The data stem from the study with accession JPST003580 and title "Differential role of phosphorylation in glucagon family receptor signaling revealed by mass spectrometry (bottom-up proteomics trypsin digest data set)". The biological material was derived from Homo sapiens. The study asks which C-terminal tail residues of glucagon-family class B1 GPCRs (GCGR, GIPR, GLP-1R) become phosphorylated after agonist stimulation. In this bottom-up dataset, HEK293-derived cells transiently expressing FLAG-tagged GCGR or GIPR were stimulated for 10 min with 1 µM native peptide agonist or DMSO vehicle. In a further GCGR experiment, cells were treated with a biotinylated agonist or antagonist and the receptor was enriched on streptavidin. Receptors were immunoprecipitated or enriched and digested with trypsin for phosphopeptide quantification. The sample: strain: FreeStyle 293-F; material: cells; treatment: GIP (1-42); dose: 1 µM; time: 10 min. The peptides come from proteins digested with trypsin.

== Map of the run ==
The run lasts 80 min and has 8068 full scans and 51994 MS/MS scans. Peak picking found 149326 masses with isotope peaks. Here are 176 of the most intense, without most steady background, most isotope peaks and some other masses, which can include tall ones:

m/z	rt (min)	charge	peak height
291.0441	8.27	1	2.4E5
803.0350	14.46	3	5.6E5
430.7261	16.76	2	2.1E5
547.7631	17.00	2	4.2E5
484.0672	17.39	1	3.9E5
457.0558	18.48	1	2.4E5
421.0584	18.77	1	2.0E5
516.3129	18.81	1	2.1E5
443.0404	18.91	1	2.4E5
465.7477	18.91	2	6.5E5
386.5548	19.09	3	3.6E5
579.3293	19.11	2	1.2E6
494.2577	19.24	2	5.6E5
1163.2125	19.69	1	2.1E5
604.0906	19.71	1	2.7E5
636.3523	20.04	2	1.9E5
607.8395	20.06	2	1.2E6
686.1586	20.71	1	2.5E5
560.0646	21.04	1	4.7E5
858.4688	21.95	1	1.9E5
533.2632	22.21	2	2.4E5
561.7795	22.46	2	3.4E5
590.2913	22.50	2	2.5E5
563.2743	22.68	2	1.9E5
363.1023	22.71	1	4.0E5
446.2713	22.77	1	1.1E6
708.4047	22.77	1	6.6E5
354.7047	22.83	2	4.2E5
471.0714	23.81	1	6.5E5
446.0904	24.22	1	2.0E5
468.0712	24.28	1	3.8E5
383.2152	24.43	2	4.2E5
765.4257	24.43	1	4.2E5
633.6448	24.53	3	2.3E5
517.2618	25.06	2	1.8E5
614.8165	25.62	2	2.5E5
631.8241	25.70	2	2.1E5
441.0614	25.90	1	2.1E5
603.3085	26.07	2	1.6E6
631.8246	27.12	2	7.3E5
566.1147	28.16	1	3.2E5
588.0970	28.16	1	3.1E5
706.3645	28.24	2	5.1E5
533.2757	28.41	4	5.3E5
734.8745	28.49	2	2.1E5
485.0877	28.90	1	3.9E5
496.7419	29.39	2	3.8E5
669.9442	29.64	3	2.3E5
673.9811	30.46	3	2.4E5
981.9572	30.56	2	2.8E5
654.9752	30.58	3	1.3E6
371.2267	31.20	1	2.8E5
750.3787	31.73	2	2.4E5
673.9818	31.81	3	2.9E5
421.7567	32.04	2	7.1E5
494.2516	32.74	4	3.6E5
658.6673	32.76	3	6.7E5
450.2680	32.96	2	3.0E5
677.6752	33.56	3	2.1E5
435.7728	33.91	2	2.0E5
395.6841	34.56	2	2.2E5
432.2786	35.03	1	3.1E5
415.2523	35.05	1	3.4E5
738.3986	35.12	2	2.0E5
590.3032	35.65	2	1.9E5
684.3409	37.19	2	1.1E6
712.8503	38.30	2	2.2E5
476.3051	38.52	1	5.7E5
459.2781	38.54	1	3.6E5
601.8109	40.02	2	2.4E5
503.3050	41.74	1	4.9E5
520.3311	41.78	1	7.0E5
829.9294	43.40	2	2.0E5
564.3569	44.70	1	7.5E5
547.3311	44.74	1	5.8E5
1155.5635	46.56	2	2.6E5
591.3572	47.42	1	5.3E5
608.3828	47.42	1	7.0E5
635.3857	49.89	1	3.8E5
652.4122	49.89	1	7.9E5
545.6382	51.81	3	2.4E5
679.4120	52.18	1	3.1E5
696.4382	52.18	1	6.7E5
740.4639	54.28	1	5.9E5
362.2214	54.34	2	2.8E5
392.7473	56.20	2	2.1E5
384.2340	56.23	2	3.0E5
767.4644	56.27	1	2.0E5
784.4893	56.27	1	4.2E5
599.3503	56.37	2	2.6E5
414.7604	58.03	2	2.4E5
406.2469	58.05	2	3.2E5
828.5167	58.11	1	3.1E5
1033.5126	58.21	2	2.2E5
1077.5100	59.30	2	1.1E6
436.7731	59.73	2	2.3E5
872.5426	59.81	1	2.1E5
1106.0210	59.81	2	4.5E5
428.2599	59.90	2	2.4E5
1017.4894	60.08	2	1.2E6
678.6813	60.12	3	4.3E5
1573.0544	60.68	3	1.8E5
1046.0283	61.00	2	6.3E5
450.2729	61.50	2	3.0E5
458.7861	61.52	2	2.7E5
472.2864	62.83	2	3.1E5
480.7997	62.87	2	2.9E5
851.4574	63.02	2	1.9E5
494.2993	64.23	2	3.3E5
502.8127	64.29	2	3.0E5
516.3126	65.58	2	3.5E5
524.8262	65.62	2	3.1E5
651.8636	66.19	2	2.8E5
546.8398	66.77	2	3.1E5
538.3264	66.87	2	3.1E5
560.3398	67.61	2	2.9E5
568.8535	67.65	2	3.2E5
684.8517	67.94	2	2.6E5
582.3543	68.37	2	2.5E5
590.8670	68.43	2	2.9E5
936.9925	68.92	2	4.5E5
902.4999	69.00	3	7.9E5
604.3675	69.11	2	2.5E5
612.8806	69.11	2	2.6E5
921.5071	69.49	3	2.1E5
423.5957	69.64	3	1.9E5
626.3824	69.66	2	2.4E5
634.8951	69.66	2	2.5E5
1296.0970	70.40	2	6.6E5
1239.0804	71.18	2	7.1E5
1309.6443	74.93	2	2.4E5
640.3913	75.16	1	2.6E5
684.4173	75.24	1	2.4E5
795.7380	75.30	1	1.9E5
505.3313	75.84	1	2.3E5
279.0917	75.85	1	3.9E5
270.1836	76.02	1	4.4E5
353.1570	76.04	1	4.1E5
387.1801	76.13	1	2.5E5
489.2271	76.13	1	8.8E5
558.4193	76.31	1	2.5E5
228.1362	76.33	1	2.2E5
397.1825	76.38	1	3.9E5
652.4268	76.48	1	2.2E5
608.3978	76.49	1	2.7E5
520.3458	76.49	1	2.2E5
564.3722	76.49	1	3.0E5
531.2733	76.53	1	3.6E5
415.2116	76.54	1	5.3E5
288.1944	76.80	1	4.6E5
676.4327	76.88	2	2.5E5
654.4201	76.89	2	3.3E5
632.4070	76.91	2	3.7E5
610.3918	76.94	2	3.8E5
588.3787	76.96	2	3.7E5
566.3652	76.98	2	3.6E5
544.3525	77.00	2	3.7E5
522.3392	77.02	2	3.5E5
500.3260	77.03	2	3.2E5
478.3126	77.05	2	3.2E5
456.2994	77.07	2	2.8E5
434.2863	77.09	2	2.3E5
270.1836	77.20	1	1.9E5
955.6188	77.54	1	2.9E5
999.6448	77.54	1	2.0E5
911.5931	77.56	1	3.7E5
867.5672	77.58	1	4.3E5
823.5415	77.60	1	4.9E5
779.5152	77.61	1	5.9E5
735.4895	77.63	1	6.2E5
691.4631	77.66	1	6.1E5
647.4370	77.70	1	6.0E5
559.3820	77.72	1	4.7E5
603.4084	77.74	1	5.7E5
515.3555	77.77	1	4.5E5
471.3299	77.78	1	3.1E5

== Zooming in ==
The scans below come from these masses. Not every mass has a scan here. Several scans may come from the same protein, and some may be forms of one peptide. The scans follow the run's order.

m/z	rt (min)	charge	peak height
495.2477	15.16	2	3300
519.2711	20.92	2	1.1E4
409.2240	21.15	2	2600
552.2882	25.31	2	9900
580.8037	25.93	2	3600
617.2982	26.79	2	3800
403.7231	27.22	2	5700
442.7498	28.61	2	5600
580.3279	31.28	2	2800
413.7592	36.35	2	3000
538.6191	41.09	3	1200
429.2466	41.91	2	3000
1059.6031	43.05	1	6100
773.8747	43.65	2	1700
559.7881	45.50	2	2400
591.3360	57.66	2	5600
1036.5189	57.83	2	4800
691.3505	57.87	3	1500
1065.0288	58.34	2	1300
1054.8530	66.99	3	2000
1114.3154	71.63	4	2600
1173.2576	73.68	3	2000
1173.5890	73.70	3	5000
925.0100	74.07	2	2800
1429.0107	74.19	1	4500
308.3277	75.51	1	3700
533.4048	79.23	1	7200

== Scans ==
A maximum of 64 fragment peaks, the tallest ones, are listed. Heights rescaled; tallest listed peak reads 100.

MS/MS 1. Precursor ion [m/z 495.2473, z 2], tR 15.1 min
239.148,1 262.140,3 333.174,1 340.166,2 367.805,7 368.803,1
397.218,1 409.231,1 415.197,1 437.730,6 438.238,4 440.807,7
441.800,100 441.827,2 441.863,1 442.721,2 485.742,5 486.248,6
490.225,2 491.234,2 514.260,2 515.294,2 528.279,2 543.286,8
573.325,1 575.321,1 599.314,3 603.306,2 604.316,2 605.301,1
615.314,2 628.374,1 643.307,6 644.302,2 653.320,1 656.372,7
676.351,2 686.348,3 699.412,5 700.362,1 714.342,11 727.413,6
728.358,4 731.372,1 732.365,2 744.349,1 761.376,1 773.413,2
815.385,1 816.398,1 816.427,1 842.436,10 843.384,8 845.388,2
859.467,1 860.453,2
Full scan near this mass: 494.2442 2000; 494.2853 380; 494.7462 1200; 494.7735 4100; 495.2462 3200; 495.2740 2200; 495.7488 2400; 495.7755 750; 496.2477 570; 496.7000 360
Top hit: (cam)-ISEQQAEK
Reliability: about even
Explained peaks: 603.306 [y5], 732.365 [y6], 643.307 [b5], 714.342 [b6], 843.384 [b7], 615.314 [a5], 686.348 [a6], 815.385 [a7], 486.248 [prec-H2O 2+]

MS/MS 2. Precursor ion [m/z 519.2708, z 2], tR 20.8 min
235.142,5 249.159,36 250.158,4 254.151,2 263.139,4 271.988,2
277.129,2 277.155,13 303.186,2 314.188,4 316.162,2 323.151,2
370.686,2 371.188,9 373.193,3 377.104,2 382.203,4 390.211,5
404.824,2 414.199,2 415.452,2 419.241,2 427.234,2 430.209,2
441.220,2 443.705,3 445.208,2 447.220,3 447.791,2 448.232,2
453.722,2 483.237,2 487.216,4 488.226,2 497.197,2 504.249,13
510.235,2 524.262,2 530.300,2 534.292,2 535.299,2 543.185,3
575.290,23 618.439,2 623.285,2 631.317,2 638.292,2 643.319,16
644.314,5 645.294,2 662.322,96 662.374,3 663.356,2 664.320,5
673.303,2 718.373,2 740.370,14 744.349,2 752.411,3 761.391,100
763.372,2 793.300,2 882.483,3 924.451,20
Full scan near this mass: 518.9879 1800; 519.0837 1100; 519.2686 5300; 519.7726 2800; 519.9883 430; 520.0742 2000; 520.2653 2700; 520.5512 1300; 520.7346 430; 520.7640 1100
Top hit: IYVSANSGAR
Reliability: almost certain
Explained peaks: 390.211 [y4], 504.249 [y5], 575.290 [y6], 662.322 [y7], 761.391 [y8], 924.451 [y9], 277.155 [b2], 534.292 [b5], 644.314 [y7-H2O], 645.294 [y7-NH3], 323.151 [y7-NH3 2+], 453.722 [y9-H2O 2+], 249.159 [a2], 263.139 [int. YV]

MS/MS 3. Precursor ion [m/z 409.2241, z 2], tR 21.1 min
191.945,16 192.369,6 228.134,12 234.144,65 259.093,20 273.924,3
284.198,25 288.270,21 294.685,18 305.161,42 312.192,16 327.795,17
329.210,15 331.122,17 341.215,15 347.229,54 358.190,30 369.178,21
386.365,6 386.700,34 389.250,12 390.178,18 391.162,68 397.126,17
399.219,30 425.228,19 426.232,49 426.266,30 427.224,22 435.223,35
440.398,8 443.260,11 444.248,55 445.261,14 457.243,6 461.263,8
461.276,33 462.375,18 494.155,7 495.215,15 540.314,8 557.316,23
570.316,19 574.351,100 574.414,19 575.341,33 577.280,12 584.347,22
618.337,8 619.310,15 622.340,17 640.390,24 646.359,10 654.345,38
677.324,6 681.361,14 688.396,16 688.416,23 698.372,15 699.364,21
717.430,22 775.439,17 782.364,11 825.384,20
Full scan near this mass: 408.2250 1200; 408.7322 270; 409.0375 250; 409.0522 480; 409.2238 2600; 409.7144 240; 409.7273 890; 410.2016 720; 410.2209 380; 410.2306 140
Top hit: ENLNLSK
Reliability: more likely than not
Explained peaks: 234.144 [y2], 347.229 [y3], 461.276 [y4], 574.351 [y5], 688.396 [y6], 443.260 [y4-H2O], 444.248 [y4-NH3], 341.215 [int. LNL]

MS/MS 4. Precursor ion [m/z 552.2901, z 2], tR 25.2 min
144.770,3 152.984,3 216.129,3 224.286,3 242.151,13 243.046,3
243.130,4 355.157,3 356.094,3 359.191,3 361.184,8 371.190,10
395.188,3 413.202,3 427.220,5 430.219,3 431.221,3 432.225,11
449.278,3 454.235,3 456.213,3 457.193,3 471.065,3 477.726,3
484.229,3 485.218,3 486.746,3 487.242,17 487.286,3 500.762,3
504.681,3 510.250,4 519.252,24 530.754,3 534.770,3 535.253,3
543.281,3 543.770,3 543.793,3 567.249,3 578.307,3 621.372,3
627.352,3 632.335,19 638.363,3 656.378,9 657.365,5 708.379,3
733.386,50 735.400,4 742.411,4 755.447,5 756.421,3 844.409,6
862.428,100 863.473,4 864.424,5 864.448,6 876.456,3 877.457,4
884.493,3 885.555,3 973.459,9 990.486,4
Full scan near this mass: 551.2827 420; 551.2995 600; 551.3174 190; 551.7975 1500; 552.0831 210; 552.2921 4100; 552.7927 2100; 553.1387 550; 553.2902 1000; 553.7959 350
Top hit: LQETLSAADR
Reliability: almost certain
Explained peaks: 361.184 [y3], 432.225 [y4], 519.252 [y5], 632.335 [y6], 733.386 [y7], 862.428 [y8], 990.486 [y9], 242.151 [b2], 371.190 [b3], 844.409 [y8-H2O], 973.459 [y9-NH3], 486.746 [y9-H2O 2+], 487.242 [y9-NH3 2+], 454.235 [b4-H2O], 543.281 [prec-H2O 2+], 543.770 [prec-NH3 2+]

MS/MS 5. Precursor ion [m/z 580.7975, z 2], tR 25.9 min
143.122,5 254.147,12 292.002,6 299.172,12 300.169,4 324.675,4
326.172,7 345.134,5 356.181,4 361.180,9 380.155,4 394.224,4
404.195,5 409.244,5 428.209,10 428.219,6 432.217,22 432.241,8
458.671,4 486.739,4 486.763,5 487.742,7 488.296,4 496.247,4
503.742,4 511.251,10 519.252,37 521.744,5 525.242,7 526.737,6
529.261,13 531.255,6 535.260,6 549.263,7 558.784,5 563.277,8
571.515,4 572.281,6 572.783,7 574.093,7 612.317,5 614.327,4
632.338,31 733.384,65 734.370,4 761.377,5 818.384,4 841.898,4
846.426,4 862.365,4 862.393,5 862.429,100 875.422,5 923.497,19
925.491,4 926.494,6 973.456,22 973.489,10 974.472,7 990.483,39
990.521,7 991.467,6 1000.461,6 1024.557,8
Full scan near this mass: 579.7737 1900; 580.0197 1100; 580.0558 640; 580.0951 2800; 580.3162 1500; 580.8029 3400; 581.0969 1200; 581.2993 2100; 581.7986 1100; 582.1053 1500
Compared with scan 4, this peptide measures about 57.01 Da heavier. Recurring here: that scan's y3, y4, y5, y6, y7, y8 and y9. Moved by the same mass: scan 4's b2 to 299.172, b3 to 428.209.
Top hit: (cam)-LQETLSAADR
Reliability: highly likely
Explained peaks: 361.180 [y3], 432.217 [y4], 519.252 [y5], 632.338 [y6], 733.384 [y7], 862.429 [y8], 990.483 [y9], 299.172 [b2], 428.209 [b3], 529.261 [b4], 614.327 [y6-H2O], 973.456 [y9-NH3], 486.739 [y9-H2O 2+], 511.251 [b4-H2O], 572.281 [prec-NH3 2+], 572.783 [prec-NH3 2+ isotope]

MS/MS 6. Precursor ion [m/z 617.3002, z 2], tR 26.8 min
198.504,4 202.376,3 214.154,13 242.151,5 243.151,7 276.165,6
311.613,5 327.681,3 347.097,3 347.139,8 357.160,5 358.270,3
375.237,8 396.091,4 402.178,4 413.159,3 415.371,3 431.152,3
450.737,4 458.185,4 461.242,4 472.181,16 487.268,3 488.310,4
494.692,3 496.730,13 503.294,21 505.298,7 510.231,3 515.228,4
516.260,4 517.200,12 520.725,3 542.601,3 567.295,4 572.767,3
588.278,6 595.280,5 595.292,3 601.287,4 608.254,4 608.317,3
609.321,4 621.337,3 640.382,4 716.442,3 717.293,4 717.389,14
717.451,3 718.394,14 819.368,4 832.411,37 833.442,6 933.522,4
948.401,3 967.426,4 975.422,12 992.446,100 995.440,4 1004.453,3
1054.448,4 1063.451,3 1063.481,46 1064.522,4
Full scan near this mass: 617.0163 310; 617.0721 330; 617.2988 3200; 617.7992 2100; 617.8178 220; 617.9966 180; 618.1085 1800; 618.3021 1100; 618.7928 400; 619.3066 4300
Top hit: (cam)-LAC(cam)DVDQVTR
Reliability: highly likely
Explained peaks: 276.165 [y2], 375.237 [y3], 503.294 [y4], 717.389 [y6], 832.411 [y7], 992.446 [y8], 496.730 [y8 2+], 1063.481 [y9], 242.151 [b2], 402.178 [b3], 517.200 [b4], 601.287 [y5-NH3], 975.422 [y8-NH3], 214.154 [a2], 458.185 [int. DVDQ]

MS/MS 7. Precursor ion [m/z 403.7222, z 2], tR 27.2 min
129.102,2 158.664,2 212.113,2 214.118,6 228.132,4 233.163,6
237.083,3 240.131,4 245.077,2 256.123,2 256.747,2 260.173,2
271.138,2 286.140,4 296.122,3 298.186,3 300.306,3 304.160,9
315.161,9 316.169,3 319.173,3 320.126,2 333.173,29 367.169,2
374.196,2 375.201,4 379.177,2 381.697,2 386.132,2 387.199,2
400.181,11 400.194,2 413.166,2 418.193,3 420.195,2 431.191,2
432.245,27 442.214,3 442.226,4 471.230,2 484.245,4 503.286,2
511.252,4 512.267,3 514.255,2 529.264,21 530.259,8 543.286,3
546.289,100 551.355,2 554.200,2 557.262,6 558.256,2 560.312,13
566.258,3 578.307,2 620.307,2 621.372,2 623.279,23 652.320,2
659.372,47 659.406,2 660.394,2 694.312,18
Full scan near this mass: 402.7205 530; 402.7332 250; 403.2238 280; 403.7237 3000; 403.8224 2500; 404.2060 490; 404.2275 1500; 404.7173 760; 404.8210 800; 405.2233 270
Top hit: FINVGEK
Reliability: highly likely
Explained peaks: 333.173 [y3], 432.245 [y4], 546.289 [y5], 659.372 [y6], 375.201 [b3], 129.102 [y1-H2O], 529.264 [y5-NH3], 233.163 [a2], 214.118 [int. NV], 228.132 [int. IN], 271.138 [int. NVG], 286.140 [int. VGE], 400.181 [int. NVGE]

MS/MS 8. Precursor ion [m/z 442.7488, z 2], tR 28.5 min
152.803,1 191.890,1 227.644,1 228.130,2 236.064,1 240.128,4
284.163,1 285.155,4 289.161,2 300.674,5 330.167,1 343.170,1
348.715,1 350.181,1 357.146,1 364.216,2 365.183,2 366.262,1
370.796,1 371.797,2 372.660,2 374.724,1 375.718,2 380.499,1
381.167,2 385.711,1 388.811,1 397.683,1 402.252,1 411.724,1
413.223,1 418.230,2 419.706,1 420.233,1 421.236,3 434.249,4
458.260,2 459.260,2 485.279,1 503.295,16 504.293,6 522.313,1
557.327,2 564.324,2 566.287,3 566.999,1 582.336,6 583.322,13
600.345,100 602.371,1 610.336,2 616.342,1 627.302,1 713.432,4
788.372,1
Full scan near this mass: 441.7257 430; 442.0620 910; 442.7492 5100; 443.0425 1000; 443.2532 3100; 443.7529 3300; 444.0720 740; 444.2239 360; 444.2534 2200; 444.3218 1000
Top hit: GNIPTLNR
Reliability: almost certain
Explained peaks: 289.161 [y2], 402.252 [y3], 503.295 [y4], 600.345 [y5], 300.674 [y5 2+], 713.432 [y6], 285.155 [b3], 485.279 [y4-H2O], 582.336 [y5-H2O], 583.322 [y5-NH3], 365.183 [b4-NH3]

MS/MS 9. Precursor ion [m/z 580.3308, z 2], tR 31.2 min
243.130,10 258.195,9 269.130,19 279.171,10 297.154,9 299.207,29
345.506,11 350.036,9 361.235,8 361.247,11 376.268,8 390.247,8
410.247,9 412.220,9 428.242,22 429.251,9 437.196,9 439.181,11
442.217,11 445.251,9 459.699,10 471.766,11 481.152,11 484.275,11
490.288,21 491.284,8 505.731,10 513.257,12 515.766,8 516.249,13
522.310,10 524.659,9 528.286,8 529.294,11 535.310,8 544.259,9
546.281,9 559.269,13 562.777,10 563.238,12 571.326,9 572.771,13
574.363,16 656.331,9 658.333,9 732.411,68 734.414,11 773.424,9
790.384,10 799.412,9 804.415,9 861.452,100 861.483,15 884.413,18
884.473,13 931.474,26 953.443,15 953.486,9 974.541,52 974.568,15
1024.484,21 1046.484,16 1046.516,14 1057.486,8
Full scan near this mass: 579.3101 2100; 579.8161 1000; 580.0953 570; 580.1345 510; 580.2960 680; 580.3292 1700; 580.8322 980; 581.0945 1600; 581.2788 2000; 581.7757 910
Top hit: GKIELEETIK
Reliability: almost certain
Explained peaks: 361.247 [y3], 490.288 [y4], 732.411 [y6], 861.452 [y7], 974.541 [y8], 299.207 [b3], 428.242 [b4], 799.412 [b7], 410.247 [b4-H2O], 442.217 [b8-NH3 2+], 571.326 [prec-H2O 2+]

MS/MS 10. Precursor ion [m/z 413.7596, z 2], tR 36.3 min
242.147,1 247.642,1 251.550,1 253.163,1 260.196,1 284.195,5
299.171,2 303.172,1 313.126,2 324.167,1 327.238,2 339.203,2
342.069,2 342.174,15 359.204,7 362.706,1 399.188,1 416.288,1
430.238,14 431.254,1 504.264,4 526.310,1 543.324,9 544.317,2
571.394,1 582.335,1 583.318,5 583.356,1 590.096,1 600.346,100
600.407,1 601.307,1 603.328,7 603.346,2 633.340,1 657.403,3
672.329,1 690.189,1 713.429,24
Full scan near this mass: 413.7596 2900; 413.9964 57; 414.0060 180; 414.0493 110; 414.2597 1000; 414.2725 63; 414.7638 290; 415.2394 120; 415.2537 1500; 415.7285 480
Top hit: ILGLAPSR
Reliability: almost certain
Explained peaks: 359.204 [y3], 430.238 [y4], 543.324 [y5], 600.346 [y6], 713.429 [y7], 284.195 [b3], 342.174 [y3-NH3], 582.335 [y6-H2O], 583.318 [y6-NH3], 242.147 [int. GLA], 339.203 [int. GLAP]

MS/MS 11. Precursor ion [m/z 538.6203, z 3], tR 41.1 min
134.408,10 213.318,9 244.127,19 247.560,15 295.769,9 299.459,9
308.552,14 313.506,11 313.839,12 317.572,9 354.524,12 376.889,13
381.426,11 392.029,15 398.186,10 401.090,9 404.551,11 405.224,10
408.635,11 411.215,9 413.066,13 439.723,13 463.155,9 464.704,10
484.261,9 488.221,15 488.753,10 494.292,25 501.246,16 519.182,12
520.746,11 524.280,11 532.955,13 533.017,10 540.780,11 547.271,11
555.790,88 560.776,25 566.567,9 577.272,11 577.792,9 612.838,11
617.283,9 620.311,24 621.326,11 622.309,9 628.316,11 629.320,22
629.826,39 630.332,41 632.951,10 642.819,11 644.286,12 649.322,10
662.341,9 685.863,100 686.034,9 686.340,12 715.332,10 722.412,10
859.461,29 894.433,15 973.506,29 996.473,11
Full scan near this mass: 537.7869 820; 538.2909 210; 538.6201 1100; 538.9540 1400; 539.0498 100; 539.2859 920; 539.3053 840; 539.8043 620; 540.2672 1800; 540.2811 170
Top hit: (cam)-SVIFHNHLDYLAK
Reliability: about even
Explained peaks: 494.292 [y4], 722.412 [y6], 859.461 [y7], 973.506 [y8], 555.790 [y9 2+], 629.320 [y10 2+], 685.863 [y11 2+], 244.127 [b2], 560.776 [b9 2+], 547.271 [y9-NH3 2+], 620.311 [y10-H2O 2+]

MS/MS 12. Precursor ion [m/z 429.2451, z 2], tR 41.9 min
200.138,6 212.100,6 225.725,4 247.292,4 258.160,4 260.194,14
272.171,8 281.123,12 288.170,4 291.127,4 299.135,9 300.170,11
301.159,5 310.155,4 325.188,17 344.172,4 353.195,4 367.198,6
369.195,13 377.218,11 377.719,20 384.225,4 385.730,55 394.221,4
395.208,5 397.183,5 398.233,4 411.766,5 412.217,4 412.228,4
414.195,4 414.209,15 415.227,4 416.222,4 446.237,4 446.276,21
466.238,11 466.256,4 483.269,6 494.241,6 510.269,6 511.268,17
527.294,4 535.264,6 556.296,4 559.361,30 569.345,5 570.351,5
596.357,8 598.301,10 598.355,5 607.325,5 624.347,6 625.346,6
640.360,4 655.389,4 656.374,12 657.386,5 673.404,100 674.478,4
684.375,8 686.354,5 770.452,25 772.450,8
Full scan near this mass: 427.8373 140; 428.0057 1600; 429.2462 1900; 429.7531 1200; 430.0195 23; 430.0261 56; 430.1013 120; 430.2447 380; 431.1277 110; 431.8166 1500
Top hit: SPNLWLK
Reliability: almost certain
Explained peaks: 260.194 [y2], 446.276 [y3], 559.361 [y4], 673.404 [y5], 770.452 [y6], 385.730 [y6 2+], 299.135 [b3], 412.217 [b4], 598.301 [b5], 656.374 [y5-NH3], 377.218 [y6-NH3 2+], 281.123 [b3-H2O], 384.225 [a4], 300.170 [int. LW], 325.188 [int. PNL], 511.268 [int. PNLW], 527.294 [int. NLWL], 624.347 [int. PNLWL]

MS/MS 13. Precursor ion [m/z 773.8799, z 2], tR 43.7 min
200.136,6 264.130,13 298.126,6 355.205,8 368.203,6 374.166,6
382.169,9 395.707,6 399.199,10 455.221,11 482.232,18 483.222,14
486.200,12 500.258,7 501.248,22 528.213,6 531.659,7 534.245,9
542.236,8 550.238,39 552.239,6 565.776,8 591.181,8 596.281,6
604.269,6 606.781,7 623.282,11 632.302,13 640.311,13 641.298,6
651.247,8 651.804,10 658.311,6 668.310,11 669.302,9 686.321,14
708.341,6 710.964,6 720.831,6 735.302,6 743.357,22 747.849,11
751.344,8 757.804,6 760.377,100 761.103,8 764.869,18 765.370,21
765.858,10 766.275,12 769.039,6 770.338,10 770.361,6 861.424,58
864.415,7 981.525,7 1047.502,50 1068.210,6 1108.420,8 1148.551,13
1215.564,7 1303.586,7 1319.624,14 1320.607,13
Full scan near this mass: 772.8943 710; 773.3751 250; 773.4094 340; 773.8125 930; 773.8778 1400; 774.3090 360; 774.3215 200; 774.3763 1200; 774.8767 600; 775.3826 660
Top hit: (cam)-GLGNTWTPIC(cam)NTR
Reliability: more likely than not
Explained peaks: 550.238 [y4], 760.377 [y6], 861.424 [y7], 1047.502 [y8], 1148.551 [y9], 1319.624 [y11], 399.199 [b4], 686.321 [b6], 743.357 [y6-NH3], 565.776 [y9-H2O 2+], 623.282 [y10-NH3 2+], 651.804 [y11-NH3 2+], 708.341 [y12-NH3 2+], 382.169 [b4-NH3], 482.232 [b5-H2O], 483.222 [b5-NH3], 668.310 [b6-H2O], 669.302 [b6-NH3], 770.338 [b7-NH3], 200.136 [a2], 764.869 [prec-H2O 2+], 765.370 [prec-NH3 2+]

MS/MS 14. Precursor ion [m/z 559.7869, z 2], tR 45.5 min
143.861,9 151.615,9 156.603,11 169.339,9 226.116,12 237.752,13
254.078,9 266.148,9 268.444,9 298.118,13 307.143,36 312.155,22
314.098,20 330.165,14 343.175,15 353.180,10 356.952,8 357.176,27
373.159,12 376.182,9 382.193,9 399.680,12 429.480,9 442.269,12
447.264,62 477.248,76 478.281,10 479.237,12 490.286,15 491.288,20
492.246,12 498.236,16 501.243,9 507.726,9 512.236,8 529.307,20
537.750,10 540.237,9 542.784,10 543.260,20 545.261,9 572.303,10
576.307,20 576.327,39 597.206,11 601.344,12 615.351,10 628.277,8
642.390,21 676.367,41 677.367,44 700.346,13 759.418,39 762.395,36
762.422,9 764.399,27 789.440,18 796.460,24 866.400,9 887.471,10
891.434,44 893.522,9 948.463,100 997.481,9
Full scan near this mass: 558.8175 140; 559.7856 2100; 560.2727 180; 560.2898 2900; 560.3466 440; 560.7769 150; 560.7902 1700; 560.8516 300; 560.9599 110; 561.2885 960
Top hit: (cam)-LGEWVGLC(cam)K
Reliability: about even
Explained peaks: 307.143 [y2], 477.248 [y4], 576.327 [y5], 762.395 [y6], 891.434 [y7], 948.463 [y8], 357.176 [b3], 543.260 [b4], 343.175 [int. WVG]

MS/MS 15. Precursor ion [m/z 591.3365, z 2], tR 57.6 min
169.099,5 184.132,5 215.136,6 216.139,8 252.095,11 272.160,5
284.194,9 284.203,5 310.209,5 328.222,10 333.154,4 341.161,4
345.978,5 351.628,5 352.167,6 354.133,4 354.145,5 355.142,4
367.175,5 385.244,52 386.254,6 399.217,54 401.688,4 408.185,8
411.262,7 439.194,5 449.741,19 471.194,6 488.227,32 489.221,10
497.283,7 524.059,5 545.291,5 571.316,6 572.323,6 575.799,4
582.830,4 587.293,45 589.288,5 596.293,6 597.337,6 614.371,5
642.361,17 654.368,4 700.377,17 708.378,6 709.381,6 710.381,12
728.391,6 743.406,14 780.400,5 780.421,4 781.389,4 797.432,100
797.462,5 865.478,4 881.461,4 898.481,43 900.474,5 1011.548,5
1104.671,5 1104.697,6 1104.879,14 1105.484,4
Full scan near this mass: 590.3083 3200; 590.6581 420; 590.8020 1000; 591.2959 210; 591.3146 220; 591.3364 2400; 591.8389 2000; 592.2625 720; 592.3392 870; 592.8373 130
Top hit: none found

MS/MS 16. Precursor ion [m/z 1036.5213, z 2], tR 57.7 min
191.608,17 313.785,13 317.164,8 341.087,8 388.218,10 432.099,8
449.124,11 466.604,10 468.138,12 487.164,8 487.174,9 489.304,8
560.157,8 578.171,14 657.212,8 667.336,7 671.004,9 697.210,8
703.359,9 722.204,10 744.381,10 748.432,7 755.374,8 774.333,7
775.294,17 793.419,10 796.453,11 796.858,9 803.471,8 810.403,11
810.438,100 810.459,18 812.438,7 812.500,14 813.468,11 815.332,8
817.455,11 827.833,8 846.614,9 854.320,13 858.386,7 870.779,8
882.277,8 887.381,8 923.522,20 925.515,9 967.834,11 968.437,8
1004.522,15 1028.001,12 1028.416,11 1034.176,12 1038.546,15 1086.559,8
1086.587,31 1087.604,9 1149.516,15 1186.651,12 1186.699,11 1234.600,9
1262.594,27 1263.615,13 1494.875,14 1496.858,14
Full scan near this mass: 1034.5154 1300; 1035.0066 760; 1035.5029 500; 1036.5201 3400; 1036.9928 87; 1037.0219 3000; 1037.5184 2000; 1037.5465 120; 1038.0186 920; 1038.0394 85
Top hit: EC(cam)C(cam)QPVLVYIPPQAELR
Reliability: highly likely
Explained peaks: 810.438 [y7], 923.522 [y8], 1086.587 [y9], 1494.875 [y13], 578.171 [b4], 887.381 [b7], 1149.516 [b9], 1262.594 [b10], 793.419 [y7-NH3], 432.099 [b3-H2O], 560.157 [b4-H2O], 657.212 [b5-H2O], 968.437 [b8-H2O], 1234.600 [a10], 1028.001 [prec-NH3 2+]

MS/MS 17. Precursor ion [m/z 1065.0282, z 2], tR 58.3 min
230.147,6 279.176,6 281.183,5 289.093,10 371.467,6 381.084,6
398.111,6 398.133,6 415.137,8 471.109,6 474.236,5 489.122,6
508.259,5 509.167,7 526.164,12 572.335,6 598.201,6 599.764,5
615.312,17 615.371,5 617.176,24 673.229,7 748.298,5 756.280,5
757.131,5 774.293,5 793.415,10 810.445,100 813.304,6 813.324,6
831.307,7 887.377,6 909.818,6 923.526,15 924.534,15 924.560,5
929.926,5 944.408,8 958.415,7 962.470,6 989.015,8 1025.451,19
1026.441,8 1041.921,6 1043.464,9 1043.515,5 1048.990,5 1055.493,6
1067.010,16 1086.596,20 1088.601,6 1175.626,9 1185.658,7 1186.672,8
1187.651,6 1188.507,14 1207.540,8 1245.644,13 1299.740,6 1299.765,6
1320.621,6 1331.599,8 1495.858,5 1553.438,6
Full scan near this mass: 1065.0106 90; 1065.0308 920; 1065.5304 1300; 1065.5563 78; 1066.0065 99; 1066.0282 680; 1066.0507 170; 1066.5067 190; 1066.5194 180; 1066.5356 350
Top hit: (cam)-EC(cam)C(cam)QPVLVYIPPQAELR
Reliability: less likely
Other contenders: E(cam)C(cam)C(cam)QPVLVYIPPQAELR (less likely)
Explained peaks (first sequence): 810.445 [y7], 923.526 [y8], 1086.596 [y9], 1185.658 [y10], 831.307 [b6], 944.408 [b7], 1043.464 [b8], 793.415 [y7-NH3], 489.122 [b3-H2O], 617.176 [b4-H2O], 813.304 [b6-H2O], 1025.451 [b8-H2O], 1026.441 [b8-NH3], 1188.507 [b9-H2O], 289.093 [int. C(cam)Q], 924.534 [y8 isotope]

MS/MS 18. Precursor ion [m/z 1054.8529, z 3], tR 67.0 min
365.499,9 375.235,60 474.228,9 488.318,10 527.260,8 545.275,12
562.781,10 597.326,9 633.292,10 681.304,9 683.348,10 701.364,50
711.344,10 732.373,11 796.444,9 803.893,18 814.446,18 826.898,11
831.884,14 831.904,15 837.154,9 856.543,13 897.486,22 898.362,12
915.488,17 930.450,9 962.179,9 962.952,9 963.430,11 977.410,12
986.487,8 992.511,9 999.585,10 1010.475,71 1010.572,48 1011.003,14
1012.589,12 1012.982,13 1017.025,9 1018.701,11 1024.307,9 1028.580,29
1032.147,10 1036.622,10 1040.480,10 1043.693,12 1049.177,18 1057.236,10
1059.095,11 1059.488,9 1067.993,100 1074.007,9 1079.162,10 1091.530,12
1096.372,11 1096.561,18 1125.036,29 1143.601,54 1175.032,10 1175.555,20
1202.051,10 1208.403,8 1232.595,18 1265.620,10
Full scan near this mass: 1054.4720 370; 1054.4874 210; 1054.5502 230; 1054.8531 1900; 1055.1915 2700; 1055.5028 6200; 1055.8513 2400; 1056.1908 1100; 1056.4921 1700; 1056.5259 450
Top hit: TLC(cam)VAGVLTIDPPYGPENC(cam)SSSNEIILSR
Reliability: highly likely
Explained peaks: 375.235 [y3], 488.318 [y4], 1265.620 [y11], 831.884 [y15 2+], 1010.475 [y18 2+], 1067.993 [y19 2+], 1175.032 [y21 2+], 545.275 [b5], 701.364 [b7], 814.446 [b8], 915.488 [b9], 1028.580 [b10], 1143.601 [b11], 1059.488 [y19-NH3 2+], 527.260 [b5-H2O], 683.348 [b7-H2O], 796.444 [b8-H2O], 897.486 [b9-H2O], 1010.572 [b10-H2O], 1049.177 [prec-NH3 3+]

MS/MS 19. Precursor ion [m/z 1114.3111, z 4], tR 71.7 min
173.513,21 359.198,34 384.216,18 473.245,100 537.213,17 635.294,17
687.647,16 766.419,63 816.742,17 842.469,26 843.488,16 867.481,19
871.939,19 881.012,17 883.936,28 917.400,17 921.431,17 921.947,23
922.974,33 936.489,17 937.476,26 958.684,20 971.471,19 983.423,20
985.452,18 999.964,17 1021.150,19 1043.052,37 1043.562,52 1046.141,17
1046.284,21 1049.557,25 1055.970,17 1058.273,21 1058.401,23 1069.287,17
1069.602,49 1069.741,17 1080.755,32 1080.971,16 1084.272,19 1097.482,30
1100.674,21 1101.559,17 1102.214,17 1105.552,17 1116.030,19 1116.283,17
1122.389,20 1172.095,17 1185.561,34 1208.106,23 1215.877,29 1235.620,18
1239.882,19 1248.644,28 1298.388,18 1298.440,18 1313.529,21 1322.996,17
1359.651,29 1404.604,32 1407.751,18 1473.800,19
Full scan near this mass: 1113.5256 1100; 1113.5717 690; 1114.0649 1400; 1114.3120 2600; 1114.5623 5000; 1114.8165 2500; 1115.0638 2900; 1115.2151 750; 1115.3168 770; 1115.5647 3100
Top hit: THLYTLILNPDN(deam)SFEILVDQSVVNSGNLLNDM(ox)TPPVNPSR
Reliability: less likely
Other contenders: THLYTLILNPDNSFEILVDQSVVNSGN(deam)LLNDM(ox)TPPVNPSR (less likely); THLYTLILNPDNSFEILVDQSVVN(deam)SGNLLNDM(ox)TPPVNPSR (less likely); THLYTLILNPDNSFEILVDQSVVNSGNLLN(deam)DM(ox)TPPVNPSR (less likely)
Explained peaks (first sequence): 359.198 [y3], 473.245 [y4], 766.419 [y7], 867.481 [y8], 921.431 [y17 2+], 1185.561 [y22 2+], 842.469 [b7], 1069.602 [b9], 1043.052 [b18 2+], 1208.106 [b21 2+], 1248.644 [b22-H2O 2+], 1043.562 [b18 2+ isotope]

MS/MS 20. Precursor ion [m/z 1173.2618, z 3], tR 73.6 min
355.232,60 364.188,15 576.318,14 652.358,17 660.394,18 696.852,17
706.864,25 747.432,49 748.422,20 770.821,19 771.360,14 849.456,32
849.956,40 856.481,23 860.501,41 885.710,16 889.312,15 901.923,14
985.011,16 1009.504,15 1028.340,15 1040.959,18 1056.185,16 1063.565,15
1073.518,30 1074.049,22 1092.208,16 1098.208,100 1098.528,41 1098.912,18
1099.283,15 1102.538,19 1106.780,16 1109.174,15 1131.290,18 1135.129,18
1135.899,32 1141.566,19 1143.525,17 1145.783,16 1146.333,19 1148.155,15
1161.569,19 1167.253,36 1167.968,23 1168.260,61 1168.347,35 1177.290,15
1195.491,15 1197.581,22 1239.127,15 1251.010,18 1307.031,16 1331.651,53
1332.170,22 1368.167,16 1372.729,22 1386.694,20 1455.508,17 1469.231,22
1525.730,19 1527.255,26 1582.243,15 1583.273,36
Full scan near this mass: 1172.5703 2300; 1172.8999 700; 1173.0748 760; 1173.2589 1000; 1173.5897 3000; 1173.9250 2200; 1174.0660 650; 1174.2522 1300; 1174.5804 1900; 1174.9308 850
Top hit: ILQIDSSVSFNTSHGSFPEVFTTYISLLADTK
Reliability: highly likely
Explained peaks: 660.394 [y6], 747.432 [y7], 860.501 [y8], 1372.729 [y12], 849.456 [y15 2+], 1063.565 [y19 2+], 1331.651 [y24 2+], 1525.730 [y28 2+], 355.232 [b3], 856.481 [b8], 1073.518 [b20 2+], 1197.581 [b22 2+], 1098.528 [y20-NH3 2+], 652.358 [b6-H2O], 901.923 [b17-H2O 2+], 1239.127 [b23-H2O 2+], 1167.253 [prec-H2O 3+], 364.188 [int. YIS], 849.956 [y15 2+ isotope]

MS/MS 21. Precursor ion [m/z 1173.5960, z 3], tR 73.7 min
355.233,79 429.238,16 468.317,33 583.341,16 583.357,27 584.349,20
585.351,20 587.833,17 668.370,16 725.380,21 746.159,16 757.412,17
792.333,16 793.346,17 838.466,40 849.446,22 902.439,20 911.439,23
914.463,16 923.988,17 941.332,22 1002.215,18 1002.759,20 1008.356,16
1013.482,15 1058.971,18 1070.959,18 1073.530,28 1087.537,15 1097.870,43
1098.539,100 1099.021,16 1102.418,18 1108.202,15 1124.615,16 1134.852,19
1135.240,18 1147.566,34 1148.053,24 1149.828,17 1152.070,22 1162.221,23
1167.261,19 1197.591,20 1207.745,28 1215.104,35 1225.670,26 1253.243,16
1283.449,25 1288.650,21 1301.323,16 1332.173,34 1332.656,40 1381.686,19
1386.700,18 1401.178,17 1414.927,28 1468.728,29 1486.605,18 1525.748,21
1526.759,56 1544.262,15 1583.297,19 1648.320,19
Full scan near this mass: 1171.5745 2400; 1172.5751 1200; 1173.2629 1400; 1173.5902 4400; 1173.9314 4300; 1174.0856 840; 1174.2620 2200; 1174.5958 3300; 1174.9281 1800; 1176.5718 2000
Compared with scan 20, this peptide measures about 1.00 Da heavier. Recurring here: scan 20's b3 and y15 2+. Moved by the same mass, divided by the ion's charge: that scan's y24 2+ to 1332.173.
Top hit: ILQIDSSVSFN(deam)TSHGSFPEVFTTYISLLADTK
Reliability: more likely than not
Other contenders: ILQIDSSVSFNTSHGSFPEVFTTYISLLADTK isolated at M+1 (less likely)
Explained peaks (first sequence): 1124.615 [y10], 1225.670 [y11], 849.446 [y15 2+], 1215.104 [y22 2+], 1288.650 [y23 2+], 1332.173 [y24 2+], 1381.686 [y25 2+], 1468.728 [y27 2+], 355.233 [b3], 468.317 [b4], 583.341 [b5], 757.412 [b7], 911.439 [b17 2+], 1147.566 [b21 2+], 1386.700 [b25 2+], 914.463 [y16-NH3 2+], 1098.539 [y20-NH3 2+], 838.466 [b8-H2O], 902.439 [b17-H2O 2+]

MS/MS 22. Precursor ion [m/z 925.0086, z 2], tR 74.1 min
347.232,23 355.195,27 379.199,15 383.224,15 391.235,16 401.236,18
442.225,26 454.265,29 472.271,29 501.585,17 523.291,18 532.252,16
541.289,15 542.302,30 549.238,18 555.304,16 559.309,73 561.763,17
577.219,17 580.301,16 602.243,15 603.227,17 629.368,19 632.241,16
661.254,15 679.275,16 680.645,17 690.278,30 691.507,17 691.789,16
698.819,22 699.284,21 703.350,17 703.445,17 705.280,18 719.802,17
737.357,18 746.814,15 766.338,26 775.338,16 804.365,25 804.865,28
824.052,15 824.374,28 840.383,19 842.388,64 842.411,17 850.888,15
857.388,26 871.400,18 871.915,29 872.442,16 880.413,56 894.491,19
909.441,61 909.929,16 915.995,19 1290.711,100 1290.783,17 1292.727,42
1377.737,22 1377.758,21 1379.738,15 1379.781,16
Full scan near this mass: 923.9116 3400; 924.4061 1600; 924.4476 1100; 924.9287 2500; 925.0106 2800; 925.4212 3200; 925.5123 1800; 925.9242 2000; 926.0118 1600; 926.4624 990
Top hit: SLVTASPLWASFLESLK
Reliability: highly likely
Explained peaks: 347.232 [y3], 894.491 [y8], 1290.711 [y11], 1377.737 [y12], 401.236 [b4], 472.271 [b5], 559.309 [b6], 383.224 [b4-H2O], 454.265 [b5-H2O], 541.289 [b6-H2O], 915.995 [prec-H2O 2+]

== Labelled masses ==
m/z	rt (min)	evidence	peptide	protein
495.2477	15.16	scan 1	(cam)-ISEQQAEK (only a guess)	SLC25A25, if the peptide is right
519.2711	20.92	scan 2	IYVSANSGAR	ACACA
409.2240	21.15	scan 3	ENLNLSK (uncertain)	WDHD1, if the peptide is right
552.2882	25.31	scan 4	LQETLSAADR	PRKDC
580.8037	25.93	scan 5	(cam)-LQETLSAADR	PRKDC
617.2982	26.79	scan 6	(cam)-LAC(cam)DVDQVTR	PRKDC
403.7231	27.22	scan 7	FINVGEK	WDHD1 (or a close relative)
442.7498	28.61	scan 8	GNIPTLNR	ACACA
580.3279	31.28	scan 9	GKIELEETIK	NDUFA6
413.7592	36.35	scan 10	ILGLAPSR	TMCO1
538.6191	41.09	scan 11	(cam)-SVIFHNHLDYLAK (uncertain)	WDHD1, if the peptide is right
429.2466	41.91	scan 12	SPNLWLK	PRKDC
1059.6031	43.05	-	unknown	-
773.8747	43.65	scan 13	(cam)-GLGNTWTPIC(cam)NTR (uncertain)	WDHD1, if the peptide is right
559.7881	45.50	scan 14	(cam)-LGEWVGLC(cam)K (uncertain)	RPS12, if the peptide is right
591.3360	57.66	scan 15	unknown	-
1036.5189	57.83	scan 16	EC(cam)C(cam)QPVLVYIPPQAELR	ACACA
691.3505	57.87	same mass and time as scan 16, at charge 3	EC(cam)C(cam)QPVLVYIPPQAELR	ACACA
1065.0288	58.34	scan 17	(cam)-EC(cam)C(cam)QPVLVYIPPQAELR (only a guess)	ACACA, if the peptide is right
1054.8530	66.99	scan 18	TLC(cam)VAGVLTIDPPYGPENC(cam)SSSNEIILSR	GEMIN6
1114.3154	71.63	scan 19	THLYTLILNPDN(deam)SFEILVDQSVVNSGNLLNDM(ox)TPPVNPSR (only a guess)	CANX, if the peptide is right
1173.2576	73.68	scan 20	ILQIDSSVSFNTSHGSFPEVFTTYISLLADTK	PRKDC
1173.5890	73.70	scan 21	ILQIDSSVSFN(deam)TSHGSFPEVFTTYISLLADTK (uncertain)	PRKDC, if the peptide is right
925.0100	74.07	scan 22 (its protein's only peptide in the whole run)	SLVTASPLWASFLESLK	ECD (rests on one peptide)
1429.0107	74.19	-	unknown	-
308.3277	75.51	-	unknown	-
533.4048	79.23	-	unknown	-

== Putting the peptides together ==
- Scans 2, 8 and 16: 3 peptides of Acetyl-CoA carboxylase 1 (ACACA, Q13085). These scans cover residues 1192-1199, 1714-1723 and 2073-2089 of its 2346 residues. Scan 17 may belong here too.
- Scans 4, 5, 6, 12 and 20: 4 peptides of DNA-dependent protein kinase catalytic subunit (PRKDC, P78527). These scans cover residues 15-24, 972-981, 1203-1209 and 1652-1683 of its 4128 residues. Scan 21 may belong here too.